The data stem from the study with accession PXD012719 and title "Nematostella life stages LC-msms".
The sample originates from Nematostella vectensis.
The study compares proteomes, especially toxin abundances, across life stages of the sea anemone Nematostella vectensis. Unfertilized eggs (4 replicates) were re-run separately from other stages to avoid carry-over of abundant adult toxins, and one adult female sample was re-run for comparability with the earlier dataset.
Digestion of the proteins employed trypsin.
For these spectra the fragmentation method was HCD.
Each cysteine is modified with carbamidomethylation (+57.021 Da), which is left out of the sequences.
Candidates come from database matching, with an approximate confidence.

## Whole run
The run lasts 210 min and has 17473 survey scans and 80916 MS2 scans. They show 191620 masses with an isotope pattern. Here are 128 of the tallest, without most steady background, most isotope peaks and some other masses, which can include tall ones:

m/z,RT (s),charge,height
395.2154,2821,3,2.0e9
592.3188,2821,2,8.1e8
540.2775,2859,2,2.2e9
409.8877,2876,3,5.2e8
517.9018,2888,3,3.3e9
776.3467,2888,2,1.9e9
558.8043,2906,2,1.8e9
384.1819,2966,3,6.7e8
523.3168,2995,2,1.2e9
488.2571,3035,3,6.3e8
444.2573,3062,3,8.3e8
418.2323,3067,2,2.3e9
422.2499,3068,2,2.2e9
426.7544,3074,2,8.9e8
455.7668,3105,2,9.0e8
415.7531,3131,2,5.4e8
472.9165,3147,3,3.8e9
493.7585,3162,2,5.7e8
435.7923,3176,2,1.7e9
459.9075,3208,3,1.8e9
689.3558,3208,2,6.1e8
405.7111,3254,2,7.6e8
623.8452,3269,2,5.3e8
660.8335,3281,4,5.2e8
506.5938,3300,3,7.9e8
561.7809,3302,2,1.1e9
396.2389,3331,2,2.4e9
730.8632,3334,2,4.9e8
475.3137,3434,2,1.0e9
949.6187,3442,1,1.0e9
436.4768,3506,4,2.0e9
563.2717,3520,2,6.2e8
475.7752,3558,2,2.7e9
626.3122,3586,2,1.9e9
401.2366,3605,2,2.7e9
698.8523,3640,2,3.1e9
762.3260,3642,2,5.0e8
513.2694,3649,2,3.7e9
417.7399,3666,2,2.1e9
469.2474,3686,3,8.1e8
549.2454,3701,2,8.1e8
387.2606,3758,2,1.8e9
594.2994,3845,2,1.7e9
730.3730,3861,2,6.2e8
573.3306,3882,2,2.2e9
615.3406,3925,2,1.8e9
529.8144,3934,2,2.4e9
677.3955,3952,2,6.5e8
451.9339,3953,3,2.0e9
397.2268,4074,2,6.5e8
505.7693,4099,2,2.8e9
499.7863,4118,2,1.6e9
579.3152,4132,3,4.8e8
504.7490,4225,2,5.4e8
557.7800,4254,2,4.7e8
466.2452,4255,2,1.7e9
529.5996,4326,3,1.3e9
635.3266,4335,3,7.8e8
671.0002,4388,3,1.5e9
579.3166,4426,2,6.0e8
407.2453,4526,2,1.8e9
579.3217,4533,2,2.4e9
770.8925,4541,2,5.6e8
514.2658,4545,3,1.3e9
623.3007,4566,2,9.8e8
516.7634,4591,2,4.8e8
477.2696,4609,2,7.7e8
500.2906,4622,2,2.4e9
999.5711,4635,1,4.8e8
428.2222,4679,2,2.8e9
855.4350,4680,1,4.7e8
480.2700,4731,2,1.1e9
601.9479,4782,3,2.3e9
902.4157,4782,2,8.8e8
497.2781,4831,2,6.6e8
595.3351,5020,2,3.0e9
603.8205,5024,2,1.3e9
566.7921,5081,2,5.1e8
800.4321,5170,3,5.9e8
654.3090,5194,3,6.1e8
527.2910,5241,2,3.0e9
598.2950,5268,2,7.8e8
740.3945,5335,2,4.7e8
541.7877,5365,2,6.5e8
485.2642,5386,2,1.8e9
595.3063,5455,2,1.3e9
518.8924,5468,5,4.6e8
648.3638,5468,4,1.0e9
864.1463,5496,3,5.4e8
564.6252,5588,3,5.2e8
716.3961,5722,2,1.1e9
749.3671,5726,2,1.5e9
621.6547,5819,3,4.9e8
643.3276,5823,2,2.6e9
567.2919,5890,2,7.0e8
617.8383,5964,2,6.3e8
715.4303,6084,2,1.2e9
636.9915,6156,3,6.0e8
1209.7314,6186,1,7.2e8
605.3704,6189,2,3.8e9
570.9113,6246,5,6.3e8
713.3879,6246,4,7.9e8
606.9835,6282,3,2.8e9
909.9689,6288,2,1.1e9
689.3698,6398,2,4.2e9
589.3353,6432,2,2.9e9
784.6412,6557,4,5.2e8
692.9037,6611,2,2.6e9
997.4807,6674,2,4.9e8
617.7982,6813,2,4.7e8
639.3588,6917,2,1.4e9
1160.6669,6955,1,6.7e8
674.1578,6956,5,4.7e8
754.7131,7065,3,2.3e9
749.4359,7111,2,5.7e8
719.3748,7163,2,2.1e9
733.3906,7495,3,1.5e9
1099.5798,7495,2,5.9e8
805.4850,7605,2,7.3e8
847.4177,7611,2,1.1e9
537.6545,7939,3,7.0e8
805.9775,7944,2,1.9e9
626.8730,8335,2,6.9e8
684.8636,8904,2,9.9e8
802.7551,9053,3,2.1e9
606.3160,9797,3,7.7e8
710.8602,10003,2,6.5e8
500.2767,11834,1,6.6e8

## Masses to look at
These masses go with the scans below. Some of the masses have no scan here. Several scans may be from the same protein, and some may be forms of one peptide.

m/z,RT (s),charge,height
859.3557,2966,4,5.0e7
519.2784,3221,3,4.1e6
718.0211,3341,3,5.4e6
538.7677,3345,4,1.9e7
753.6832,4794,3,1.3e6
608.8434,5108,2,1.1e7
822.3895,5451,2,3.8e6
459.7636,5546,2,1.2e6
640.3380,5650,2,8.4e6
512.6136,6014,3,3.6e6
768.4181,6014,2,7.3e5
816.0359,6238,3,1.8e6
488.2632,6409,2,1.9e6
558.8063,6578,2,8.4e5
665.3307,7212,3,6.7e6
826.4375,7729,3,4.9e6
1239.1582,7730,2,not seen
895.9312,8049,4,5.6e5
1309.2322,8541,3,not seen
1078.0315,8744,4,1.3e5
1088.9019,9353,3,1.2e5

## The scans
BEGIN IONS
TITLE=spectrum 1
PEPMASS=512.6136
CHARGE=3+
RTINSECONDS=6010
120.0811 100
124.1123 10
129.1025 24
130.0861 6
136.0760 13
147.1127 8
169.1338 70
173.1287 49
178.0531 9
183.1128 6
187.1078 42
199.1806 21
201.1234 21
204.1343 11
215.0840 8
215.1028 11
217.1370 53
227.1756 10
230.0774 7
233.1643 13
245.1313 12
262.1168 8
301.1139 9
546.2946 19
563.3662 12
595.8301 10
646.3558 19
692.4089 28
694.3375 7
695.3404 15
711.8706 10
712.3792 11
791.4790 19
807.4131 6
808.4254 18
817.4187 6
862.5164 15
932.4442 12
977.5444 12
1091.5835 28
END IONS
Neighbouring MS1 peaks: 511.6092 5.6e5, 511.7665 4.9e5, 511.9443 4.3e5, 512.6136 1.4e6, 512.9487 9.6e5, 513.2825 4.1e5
Identified fragments: y1+ +K at 147.1127; y4+ +FLR at 563.3662; y5+ +E at 692.4089; y6+ +V at 791.4790; y7+ +A at 862.5164; y8+ +D at 977.5444; y9+ +N at 1091.5835; y9++ at 546.2946; y10++ +V at 595.8301; y11++ +T at 646.3558; y12++ +M at 711.8706; b2+ +IM at 245.1313; y1-H2O+ at 129.1025; y1-NH3+ at 130.0861; a2+ at 217.1370; internal TV-CO at 173.1287; internal TV-H2O at 183.1128; internal TV at 201.1234; internal ND at 230.0774; internal NDA at 301.1139; imm. F at 120.0811
Hits:
  IMTVNDAVEFLRK (almost certain, 99%)
Protein: Acyl carrier protein (NEMVEDRAFT_v1g236403, A7RJH5)

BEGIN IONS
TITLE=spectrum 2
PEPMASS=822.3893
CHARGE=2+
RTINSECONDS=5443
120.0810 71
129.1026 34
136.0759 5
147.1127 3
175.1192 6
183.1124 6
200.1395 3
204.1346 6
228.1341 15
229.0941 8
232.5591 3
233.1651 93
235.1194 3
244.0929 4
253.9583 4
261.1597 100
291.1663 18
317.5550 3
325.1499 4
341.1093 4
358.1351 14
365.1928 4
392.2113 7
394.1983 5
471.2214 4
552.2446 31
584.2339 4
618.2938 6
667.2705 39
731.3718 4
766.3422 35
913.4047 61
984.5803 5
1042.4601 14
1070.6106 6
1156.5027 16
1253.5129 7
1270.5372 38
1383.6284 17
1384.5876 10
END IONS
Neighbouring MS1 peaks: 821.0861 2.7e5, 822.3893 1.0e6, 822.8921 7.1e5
Identified fragments: y1+ +K at 147.1127; y2+ +G at 204.1346; y3+ +S at 291.1663; y4+ +T at 392.2113; y5+ +C at 552.2446; y6+ +D at 667.2705; y7+ +V at 766.3422; y8+ +F at 913.4047; y9+ +E at 1042.4601; y10+ +N at 1156.5027; y11+ +N at 1270.5372; y12+ +I at 1383.6284; b2+ +LF at 261.1597; b6+ at 731.3718; y1-H2O+ at 129.1026; y11-NH3+ at 1253.5129; a2+ at 233.1651; internal IN-CO at 200.1395; internal IN at 228.1341; internal NN at 229.0941; internal NE at 244.0929; internal NNE at 358.1351; internal INNE at 471.2214; imm. F at 120.0810
Hits:
  LFINNEFVDCTSGK (almost certain, 99%)
Protein: Aldehyde dehydrogenase domain-containing protein (NEMVEDRAFT_v1g181421, A7RSB4)

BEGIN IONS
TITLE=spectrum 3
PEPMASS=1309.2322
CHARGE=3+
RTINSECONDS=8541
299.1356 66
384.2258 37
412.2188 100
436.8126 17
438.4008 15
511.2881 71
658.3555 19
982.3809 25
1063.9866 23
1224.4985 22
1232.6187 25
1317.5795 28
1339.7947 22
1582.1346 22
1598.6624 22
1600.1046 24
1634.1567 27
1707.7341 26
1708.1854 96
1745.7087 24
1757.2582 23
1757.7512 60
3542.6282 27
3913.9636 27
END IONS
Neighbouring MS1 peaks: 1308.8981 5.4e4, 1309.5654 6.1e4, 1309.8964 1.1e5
Identified fragments: y9+ at 982.3809; y11+ +NQ at 1224.4985; y28++ at 1598.6624; y29++ +A at 1634.1567; y31++ +VF at 1757.2582; b3+ +SPN at 299.1356; b4+ +I at 412.2188; b5+ +V at 511.2881; b6+ +F at 658.3555; a4+ at 384.2258; y31++ iso1 at 1757.7512
Hits:
  SPNIVFADSDMDYAVEMAHEALFFNQGQCCSAGSR as its M+1 isotope (about even, 60%)
  other (about even, 40%)
Protein: Aldehyde dehydrogenase domain-containing protein (NEMVEDRAFT_v1g181421, A7RSB4), if the peptide is right

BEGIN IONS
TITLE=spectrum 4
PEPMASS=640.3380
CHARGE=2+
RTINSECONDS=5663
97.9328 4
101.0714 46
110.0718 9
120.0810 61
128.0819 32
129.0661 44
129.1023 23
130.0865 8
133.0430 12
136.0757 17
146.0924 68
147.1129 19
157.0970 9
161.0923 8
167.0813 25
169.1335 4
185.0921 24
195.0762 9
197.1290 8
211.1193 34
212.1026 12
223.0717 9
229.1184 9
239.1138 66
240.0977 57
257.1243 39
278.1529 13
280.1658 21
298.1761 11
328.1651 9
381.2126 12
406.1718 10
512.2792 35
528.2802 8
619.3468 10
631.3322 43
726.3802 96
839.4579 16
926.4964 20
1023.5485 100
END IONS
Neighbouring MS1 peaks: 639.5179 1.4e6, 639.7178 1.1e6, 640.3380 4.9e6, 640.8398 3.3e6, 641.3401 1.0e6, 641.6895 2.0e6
Identified fragments: y1+ +K at 147.1129; y3+ +SF at 381.2126; y4+ +F at 528.2802; y6+ +PT at 726.3802; y7+ +L at 839.4579; y8+ +S at 926.4964; y9+ +P at 1023.5485; y9++ at 512.2792; b2+ +QQ at 257.1243; y1-H2O+ at 129.1023; y1-NH3+ at 130.0865; b2-H2O+ at 239.1138; b2-NH3+ at 240.0977; a1+ at 101.0714; p-H2O++ at 631.3322; internal PS-CO at 157.0970; internal PS-H2O at 167.0813; internal PS at 185.0921; internal PSL-H2O at 280.1658; internal PSL at 298.1761; imm. F at 120.0810
Hits:
  QQPSLPTFSFK (almost certain, 99%)
Protein: UspA domain-containing protein (NEMVEDRAFT_v1g242155, A7S1B4)

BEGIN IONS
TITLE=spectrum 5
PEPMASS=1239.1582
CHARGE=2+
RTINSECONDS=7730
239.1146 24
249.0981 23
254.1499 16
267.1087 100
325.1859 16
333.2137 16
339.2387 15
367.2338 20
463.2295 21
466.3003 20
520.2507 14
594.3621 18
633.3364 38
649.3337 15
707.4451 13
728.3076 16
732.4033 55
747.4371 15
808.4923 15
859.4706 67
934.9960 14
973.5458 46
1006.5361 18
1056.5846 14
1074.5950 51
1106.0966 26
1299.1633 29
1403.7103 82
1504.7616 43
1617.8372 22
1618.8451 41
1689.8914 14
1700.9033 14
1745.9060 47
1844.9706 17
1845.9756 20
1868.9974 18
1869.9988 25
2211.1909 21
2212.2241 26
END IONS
Identified fragments: y3+ +SVK at 333.2137; y6+ +NMA at 649.3337; y8+ +PL at 859.4706; y9+ +F at 1006.5361; y12+ +PWN at 1403.7103; y13+ +T at 1504.7616; y14+ +I at 1617.8372; y16+ +GA at 1745.9060; y17+ +V at 1844.9706; y21+ at 2211.1909; y21++ at 1106.0966; b2+ +HE at 267.1087; b4+ +PV at 463.2295; b5+ +G at 520.2507; b6+ +L at 633.3364; b7+ +V at 732.4033; b10+ +GAI at 973.5458; b11+ +T at 1074.5950; b15+ at 1618.8451; b2-H2O+ at 249.0981; b11-H2O+ at 1056.5846; a2+ at 239.1146; internal PVG at 254.1499; internal PLN at 325.1859; internal PVGL at 367.2338; internal PVGLV at 466.3003; y17+ iso1 at 1845.9756
Hits:
  HEPVGLVGAITPWNFPLNMASVK (almost certain, 99%)
Protein: Aldehyde dehydrogenase domain-containing protein (NEMVEDRAFT_v1g181421, A7RSB4)

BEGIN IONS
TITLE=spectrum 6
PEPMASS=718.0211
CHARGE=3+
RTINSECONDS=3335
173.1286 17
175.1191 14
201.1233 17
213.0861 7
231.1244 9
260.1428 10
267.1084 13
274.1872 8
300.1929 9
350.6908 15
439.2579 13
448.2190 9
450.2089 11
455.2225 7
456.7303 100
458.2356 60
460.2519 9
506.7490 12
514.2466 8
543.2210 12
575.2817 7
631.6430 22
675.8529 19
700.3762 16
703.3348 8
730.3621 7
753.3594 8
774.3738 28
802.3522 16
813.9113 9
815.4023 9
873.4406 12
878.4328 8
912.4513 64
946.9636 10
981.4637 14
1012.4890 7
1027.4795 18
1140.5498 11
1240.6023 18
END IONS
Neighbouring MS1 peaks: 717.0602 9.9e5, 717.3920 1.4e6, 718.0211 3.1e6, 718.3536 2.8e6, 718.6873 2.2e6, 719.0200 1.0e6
Identified fragments: y1+ +R at 175.1191; y4+ +PGE at 458.2356; y6+ +NK at 700.3762; y6++ at 350.6908; y7+ +D at 815.4023; y8+ +P at 912.4513; y8++ at 456.7303; y9+ +D at 1027.4795; y9++ at 514.2466; y10+ +L at 1140.5498; y12++ +PL at 675.8529; y14++ +FE at 813.9113; y15++ +E at 878.4328; y16++ +H at 946.9636; y16+++ at 631.6430; b2+ +MK at 260.1428; b6+ at 802.3522; b7++ +P at 450.2089; b8+ +L at 1012.4890; b8++ at 506.7490; b10+ +LD at 1240.6023; y8-NH3++ at 448.2190; internal DP at 213.0861; internal HE at 267.1084; internal PLLD at 439.2579; internal PDNK at 455.2225; internal HEFE at 543.2210
Hits:
  MKHEFEPLLDPDNKPGER (almost certain, 99%)
Protein: UspA domain-containing protein (NEMVEDRAFT_v1g242155, A7S1B4)

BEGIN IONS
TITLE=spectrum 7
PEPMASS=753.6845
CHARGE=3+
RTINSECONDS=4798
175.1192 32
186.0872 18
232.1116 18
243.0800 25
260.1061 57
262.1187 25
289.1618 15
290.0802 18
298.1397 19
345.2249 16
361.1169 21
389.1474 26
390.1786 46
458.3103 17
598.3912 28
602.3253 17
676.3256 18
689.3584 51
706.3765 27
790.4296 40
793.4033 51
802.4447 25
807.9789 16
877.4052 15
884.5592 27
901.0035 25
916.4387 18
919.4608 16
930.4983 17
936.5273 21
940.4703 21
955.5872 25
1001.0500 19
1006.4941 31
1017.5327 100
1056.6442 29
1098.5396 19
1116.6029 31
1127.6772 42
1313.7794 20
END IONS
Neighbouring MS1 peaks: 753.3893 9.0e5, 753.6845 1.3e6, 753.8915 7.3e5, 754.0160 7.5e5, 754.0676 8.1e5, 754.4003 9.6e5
Identified fragments: y1+ +R at 175.1192; y3+ +GL at 345.2249; y4+ +L at 458.3103; y7+ +SNM at 790.4296; y8+ +E at 919.4608; y9+ +S at 1006.4941; y17++ at 916.4387
Hits:
  [+42.0106]-AANEGVSHSTQESESNMLGLR (highly likely, 90%)
Protein: Protein HTATIP2 (NEMVEDRAFT_v1g244837, A7SF50)

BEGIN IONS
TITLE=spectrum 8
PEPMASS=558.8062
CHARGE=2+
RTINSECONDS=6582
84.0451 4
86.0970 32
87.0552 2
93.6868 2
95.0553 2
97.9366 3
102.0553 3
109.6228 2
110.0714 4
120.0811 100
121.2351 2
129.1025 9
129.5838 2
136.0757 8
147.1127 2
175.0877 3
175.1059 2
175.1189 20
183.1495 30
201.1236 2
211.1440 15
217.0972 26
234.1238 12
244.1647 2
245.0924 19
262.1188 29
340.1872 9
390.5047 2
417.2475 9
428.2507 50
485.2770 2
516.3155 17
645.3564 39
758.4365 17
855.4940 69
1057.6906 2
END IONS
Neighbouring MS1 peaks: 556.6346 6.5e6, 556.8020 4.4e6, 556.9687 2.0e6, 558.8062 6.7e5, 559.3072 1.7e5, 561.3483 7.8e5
Identified fragments: y1+ +R at 175.1189; y3+ +LE at 417.2475; y4+ +V at 516.3155; y5+ +E at 645.3564; y6+ +L at 758.4365; y7+ +P at 855.4940; y7++ at 428.2507; y8++ +N at 485.2770; b2+ +FN at 262.1188; b2-NH3+ at 245.0924; a2+ at 234.1238; internal PL-CO at 183.1495; internal PL at 211.1440; internal PLE at 340.1872; imm. E-H2O at 84.0451; imm. L/I at 86.0970; imm. N at 87.0552; imm. E at 102.0553; imm. F at 120.0811
Hits:
  FNPLEVLER (almost certain, 99%)
Protein: Pentacotripeptide-repeat region of PRORP domain-containing protein (NEMVEDRAFT_v1g80977, A7RGN6)

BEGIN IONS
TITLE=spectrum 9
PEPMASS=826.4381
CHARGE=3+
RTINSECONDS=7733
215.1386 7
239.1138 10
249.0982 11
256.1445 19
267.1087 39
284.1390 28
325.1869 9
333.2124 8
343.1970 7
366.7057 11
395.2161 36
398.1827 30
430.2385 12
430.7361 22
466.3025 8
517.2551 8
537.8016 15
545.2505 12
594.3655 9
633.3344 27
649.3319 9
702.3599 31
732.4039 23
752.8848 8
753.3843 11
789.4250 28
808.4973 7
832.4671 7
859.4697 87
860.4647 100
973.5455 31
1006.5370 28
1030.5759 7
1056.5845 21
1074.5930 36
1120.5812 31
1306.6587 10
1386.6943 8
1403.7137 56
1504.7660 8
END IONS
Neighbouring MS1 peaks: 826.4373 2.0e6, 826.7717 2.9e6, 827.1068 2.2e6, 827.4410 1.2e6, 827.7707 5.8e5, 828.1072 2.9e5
Same neutral mass as scan 5, in a different charge state and at about the same time. Shared peaks include scan 5's b10+, b11+, y3+, y6+, y8+, y9+, y12+ and y13+.
Identified fragments: y3+ +SVK at 333.2124; y6+ +NMA at 649.3319; y8+ +PL at 859.4697; y8++ at 430.2385; y9+ +F at 1006.5370; y10+ +N at 1120.5812; y11+ +W at 1306.6587; y12+ +P at 1403.7137; y12++ at 702.3599; y13+ +T at 1504.7660; y13++ at 752.8848; b2+ +HE at 267.1087; b6+ at 633.3344; b7+ +V at 732.4039; b7++ at 366.7057; b8+ +G at 789.4250; b8++ at 395.2161; b9+ +A at 860.4647; b9++ at 430.7361; b10+ +I at 973.5455; b11+ +T at 1074.5930; b11++ at 537.8016; y12-NH3+ at 1386.6943; b2-H2O+ at 249.0982; b11-H2O+ at 1056.5845; a2+ at 239.1138; a9+ at 832.4671; internal IT at 215.1386; internal PW-CO at 256.1445; internal PW at 284.1390; internal PLN at 325.1869; internal GAIT at 343.1970; internal PWN at 398.1827; internal PVGLV at 466.3025; internal PWNF at 545.2505; y13++ iso1 at 753.3843
Hits:
  HEPVGLVGAITPWNFPLNMASVK (almost certain, 99%)
Protein: Aldehyde dehydrogenase domain-containing protein (NEMVEDRAFT_v1g181421, A7RSB4)

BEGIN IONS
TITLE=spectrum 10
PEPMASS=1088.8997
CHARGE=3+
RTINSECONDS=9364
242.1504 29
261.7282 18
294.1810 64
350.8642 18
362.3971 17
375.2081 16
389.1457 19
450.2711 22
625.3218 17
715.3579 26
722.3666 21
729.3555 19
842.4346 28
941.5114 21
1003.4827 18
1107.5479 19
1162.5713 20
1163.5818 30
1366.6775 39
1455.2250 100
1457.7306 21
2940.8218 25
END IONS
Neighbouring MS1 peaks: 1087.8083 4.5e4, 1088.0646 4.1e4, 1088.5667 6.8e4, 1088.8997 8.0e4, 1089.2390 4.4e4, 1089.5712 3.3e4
Identified fragments: y2+ +FK at 294.1810; y4+ +GV at 450.2711; y11+ at 1162.5713; y13+ +GF at 1366.6775; b2+ +IQ at 242.1504; b7+ at 715.3579; y11+ iso1 at 1163.5818
Hits:
  IQSSGLEPNLTTMALVIQGFGQNGDIQGVFK as its M+2 isotope (about even, 60%)
  other (about even, 40%)
Protein: Pentacotripeptide-repeat region of PRORP domain-containing protein (NEMVEDRAFT_v1g80977, A7RGN6), if the peptide is right

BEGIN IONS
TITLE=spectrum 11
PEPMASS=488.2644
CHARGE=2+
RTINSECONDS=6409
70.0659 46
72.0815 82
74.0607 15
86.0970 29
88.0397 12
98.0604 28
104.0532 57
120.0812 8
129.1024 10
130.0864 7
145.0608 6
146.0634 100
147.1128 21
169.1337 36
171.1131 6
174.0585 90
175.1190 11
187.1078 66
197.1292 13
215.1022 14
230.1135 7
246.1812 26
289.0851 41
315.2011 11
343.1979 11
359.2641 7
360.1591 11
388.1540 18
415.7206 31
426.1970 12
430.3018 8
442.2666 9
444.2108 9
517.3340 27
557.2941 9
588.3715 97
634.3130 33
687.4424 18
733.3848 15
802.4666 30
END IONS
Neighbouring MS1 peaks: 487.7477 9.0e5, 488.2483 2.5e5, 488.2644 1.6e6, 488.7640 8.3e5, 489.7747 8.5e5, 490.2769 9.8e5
Identified fragments: y1+ +K at 147.1128; y2+ +V at 246.1812; y3+ +I at 359.2641; y4+ +A at 430.3018; y5+ +S at 517.3340; y6+ +A at 588.3715; y7+ +V at 687.4424; y8+ +D at 802.4666; b1+ +[+42.0106]-M at 174.0585; b2+ +D at 289.0851; b3+ +V at 388.1540; y1-H2O+ at 129.1024; y1-NH3+ at 130.0864; a1+ at 146.0634; a3+ at 360.1591; internal VA at 171.1131; internal DV-CO at 187.1078; internal DV at 215.1022; internal ASA at 230.1135; internal ASAI at 343.1979; imm. V at 72.0815; imm. L/I at 86.0970; imm. D at 88.0397; imm. M at 104.0532
Hits:
  [+42.0106]-MDVASAIVK (almost certain, 99%)
Protein: Peroxisomal membrane protein 11A (NEMVEDRAFT_v1g240392, A7RSH0)

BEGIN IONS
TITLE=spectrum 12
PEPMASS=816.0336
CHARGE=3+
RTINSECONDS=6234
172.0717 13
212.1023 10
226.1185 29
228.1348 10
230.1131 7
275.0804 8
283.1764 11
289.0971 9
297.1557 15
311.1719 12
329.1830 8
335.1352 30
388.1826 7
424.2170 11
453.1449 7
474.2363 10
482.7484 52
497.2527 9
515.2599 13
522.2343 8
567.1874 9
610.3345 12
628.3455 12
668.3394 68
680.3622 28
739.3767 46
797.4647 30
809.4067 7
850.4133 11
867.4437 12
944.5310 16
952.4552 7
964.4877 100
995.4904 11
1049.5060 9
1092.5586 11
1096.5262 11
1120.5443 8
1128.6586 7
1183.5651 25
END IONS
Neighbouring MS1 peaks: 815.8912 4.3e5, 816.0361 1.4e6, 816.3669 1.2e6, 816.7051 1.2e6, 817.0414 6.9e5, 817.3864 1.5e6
Identified fragments: y4+ at 424.2170; y6+ +PF at 668.3394; y7+ +A at 739.3767; y8+ +Q at 867.4437; y9+ +P at 964.4877; y9++ at 482.7484; y11+ +GA at 1092.5586; b3+ +AGT at 230.1131; b4+ +V at 329.1830; b5+ +W at 515.2599; b6+ +I at 628.3455; y8-NH3+ at 850.4133; y9-NH3++ at 474.2363; b3-H2O+ at 212.1023; b4-H2O+ at 311.1719; b5-H2O+ at 497.2527; b6-H2O+ at 610.3345; internal PQ at 226.1185; internal IN at 228.1348; internal NC at 275.0804; internal CGA at 289.0971; internal APQ at 297.1557; internal CYE at 453.1449; internal PFGGY at 522.2343; internal NCYE at 567.1874
Hits:
  AGTVWINCYECGAPQAPFGGYK (highly likely, 90%)
Protein: Aldehyde dehydrogenase domain-containing protein (NEMVEDRAFT_v1g181421, A7RSB4)

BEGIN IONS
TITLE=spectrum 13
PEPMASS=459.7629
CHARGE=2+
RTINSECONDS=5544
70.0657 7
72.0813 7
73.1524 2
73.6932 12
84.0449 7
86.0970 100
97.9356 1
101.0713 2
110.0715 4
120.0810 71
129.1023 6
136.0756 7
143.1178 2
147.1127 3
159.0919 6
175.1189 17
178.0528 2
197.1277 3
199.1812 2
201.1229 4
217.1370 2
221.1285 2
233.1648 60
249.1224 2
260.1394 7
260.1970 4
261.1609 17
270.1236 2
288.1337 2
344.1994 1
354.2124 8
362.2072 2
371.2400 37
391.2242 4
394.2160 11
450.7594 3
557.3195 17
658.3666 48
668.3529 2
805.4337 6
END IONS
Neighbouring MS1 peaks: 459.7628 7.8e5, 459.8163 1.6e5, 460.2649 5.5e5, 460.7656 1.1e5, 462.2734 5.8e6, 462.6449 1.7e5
Identified fragments: y1+ +R at 175.1189; y3+ +PV at 371.2400; y4+ +W at 557.3195; y5+ +T at 658.3666; y6+ +F at 805.4337; b2+ +LF at 261.1609; b3+ +T at 362.2072; y3-NH3+ at 354.2124; y6-H2O++ at 394.2160; b3-H2O+ at 344.1994; a2+ at 233.1648; p-H2O++ at 450.7594; internal PV at 197.1277; internal FT-CO at 221.1285; internal FT at 249.1224; internal TW-CO at 260.1394; internal TW-H2O at 270.1236; internal TW at 288.1337; imm. P at 70.0657; imm. V at 72.0813; imm. L/I at 86.0970; imm. F at 120.0810; imm. W at 159.0919
Hits:
  LFTWPVR (almost certain, 99%)
Protein: Autophagy-related protein 27 (NEMVEDRAFT_v1g246640, A7SPR6)

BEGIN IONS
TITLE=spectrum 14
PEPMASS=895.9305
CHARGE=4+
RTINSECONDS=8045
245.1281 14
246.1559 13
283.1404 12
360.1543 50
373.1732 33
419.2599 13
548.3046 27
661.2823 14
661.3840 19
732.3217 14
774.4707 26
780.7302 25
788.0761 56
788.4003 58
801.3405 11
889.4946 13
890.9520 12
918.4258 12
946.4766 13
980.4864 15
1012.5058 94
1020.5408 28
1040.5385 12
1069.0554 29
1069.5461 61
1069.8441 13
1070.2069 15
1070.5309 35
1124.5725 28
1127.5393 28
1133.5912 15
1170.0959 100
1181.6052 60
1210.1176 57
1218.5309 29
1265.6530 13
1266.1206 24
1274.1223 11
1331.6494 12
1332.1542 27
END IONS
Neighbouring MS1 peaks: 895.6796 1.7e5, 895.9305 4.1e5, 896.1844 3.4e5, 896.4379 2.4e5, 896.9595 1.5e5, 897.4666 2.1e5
Identified fragments: y4+ at 419.2599; y5+ +E at 548.3046; y6+ +I at 661.3840; y7+ +L at 774.4707; y8+ +D at 889.4946; y9+ +M at 1020.5408; y15++ at 890.9520; y17++ +DQ at 1012.5058; y18++ +I at 1069.0554; y20++ +PQ at 1181.6052; y20+++ at 788.0761; y21++ +G at 1210.1176; y22++ +Q at 1274.1223; y23++ +D at 1331.6494; y28+++ at 1069.8441; b4+ at 373.1732; b7+ +PFD at 732.3217; b9+ +SV at 918.4258; b12+ +DQG at 1218.5309; y16-NH3++ at 946.4766; y19-NH3++ at 1124.5725; y22-NH3++ at 1265.6530; b8-H2O+ at 801.3405; internal PF at 245.1281; internal QGP at 283.1404; internal DPF at 360.1543; internal PFDSVD at 661.2823; y23++ iso1 at 1332.1542
Hits:
  TVGDPFDSVDQGPQIDQEQFDKIMDLIESGKK as its M+1 isotope (more likely than not, 80%)
  TVGDPFDSVDQ[+0.9840]GPQIDQEQFDKIMDLIESGKK (less likely, 10%)
Protein: a variant or close relative of Aldehyde dehydrogenase domain-containing protein (NEMVEDRAFT_v1g181421, A7RSB4)

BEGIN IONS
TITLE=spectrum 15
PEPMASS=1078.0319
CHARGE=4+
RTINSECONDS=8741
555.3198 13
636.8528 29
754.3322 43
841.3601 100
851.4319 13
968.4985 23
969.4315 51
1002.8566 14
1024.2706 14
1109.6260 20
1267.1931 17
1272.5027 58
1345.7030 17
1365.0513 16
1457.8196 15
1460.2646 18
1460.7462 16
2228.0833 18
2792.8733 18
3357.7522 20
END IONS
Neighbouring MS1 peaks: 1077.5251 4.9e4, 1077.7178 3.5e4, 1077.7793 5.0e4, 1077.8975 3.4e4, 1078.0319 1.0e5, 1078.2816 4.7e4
Identified fragments: y6+ at 754.3322; y7+ +S at 841.3601; y8+ +Q at 969.4315; y11+ +GDM at 1272.5027; b10+ at 1109.6260; b10++ at 555.3198; b11++ +Y at 636.8528; b27-NH3++ at 1460.2646
Hits:
  LAQLIDRDIAYLASLETIDSGKLFSDSVGDMQSSANCFR as its M+2 isotope (about even, 60%)
  other (about even, 40%)
Protein: Aldehyde dehydrogenase domain-containing protein (NEMVEDRAFT_v1g181421, A7RSB4), if the peptide is right

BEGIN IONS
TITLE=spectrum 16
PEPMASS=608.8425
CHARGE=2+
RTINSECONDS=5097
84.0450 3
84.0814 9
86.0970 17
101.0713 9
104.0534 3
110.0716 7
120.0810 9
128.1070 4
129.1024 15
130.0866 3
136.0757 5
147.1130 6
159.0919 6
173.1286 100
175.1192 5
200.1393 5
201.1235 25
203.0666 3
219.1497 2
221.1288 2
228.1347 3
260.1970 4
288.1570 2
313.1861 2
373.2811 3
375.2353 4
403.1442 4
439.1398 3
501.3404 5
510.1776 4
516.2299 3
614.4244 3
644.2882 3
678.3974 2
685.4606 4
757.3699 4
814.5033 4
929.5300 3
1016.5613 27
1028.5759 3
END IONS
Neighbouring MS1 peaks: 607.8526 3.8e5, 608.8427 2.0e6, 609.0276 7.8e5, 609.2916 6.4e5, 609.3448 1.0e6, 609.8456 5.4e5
Identified fragments: y1+ +K at 147.1130; y2+ +L at 260.1970; y3+ +L at 373.2811; y9+ at 929.5300; y10+ +S at 1016.5613; b2+ +SL at 201.1235; b3+ +S at 288.1570; b8+ at 757.3699; y1-H2O+ at 129.1024; y1-NH3+ at 130.0866; a2+ at 173.1286; internal DS at 203.0666; imm. K-NH3 at 84.0814; imm. L/I at 86.0970
Hits:
  SLSVADSPSLLK (highly likely, 85%)
  other (less likely, 15%)
Protein: Chorismate-utilising enzyme C-terminal domain-containing protein (NEMVEDRAFT_v1g66316, A7T3F5)

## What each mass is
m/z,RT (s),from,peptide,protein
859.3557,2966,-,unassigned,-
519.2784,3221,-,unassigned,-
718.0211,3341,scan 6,MKHEFEPLLDPDNKPGER,UspA domain-containing protein (A7S1B4)
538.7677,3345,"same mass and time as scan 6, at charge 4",MKHEFEPLLDPDNKPGER,UspA domain-containing protein (A7S1B4)
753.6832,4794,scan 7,[+42.0106]-AANEGVSHSTQESESNMLGLR,Protein HTATIP2 (A7SF50)
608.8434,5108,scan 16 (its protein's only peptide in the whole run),SLSVADSPSLLK,Chorismate-utilising enzyme C-terminal domain-containing protein (A7T3F5) (rests on one peptide)
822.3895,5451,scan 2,LFINNEFVDCTSGK,Aldehyde dehydrogenase domain-containing protein (A7RSB4)
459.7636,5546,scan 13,LFTWPVR,Autophagy-related protein 27 (A7SPR6)
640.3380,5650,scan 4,QQPSLPTFSFK,UspA domain-containing protein (A7S1B4)
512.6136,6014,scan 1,IMTVNDAVEFLRK,Acyl carrier protein (A7RJH5)
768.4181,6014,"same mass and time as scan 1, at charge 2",IMTVNDAVEFLRK,Acyl carrier protein (A7RJH5)
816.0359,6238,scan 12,AGTVWINCYECGAPQAPFGGYK,Aldehyde dehydrogenase domain-containing protein (A7RSB4)
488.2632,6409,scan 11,[+42.0106]-MDVASAIVK,Peroxisomal membrane protein 11A (A7RSH0)
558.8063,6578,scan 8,FNPLEVLER,Pentacotripeptide-repeat region of PRORP domain-containing protein (A7RGN6)
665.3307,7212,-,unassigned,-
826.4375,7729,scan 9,HEPVGLVGAITPWNFPLNMASVK,Aldehyde dehydrogenase domain-containing protein (A7RSB4)
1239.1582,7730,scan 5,HEPVGLVGAITPWNFPLNMASVK,Aldehyde dehydrogenase domain-containing protein (A7RSB4)
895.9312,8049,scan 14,TVGDPFDSVDQGPQIDQEQFDKIMDLIESGKK as its M+1 isotope (uncertain),a variant or close relative of Aldehyde dehydrogenase domain-containing protein (A7RSB4)
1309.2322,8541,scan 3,SPNIVFADSDMDYAVEMAHEALFFNQGQCCSAGSR as its M+1 isotope (uncertain),"Aldehyde dehydrogenase domain-containing protein (A7RSB4), if the peptide is right"
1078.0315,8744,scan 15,LAQLIDRDIAYLASLETIDSGKLFSDSVGDMQSSANCFR as its M+2 isotope (uncertain),"Aldehyde dehydrogenase domain-containing protein (A7RSB4), if the peptide is right"
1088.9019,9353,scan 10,IQSSGLEPNLTTMALVIQGFGQNGDIQGVFK as its M+2 isotope (uncertain),"Pentacotripeptide-repeat region of PRORP domain-containing protein (A7RGN6), if the peptide is right"

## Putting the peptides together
- Scans 2, 5, 9, 12 and 14: 4 peptides of Aldehyde dehydrogenase domain-containing protein (NEMVEDRAFT_v1g181421, A7RSB4) or of its close relatives. Scans 3 and 15 may belong here too.
- Scans 4 and 6: 2 peptides of UspA domain-containing protein (NEMVEDRAFT_v1g242155, A7S1B4). These scans cover residues 40-50 and 87-104 of its 157 residues.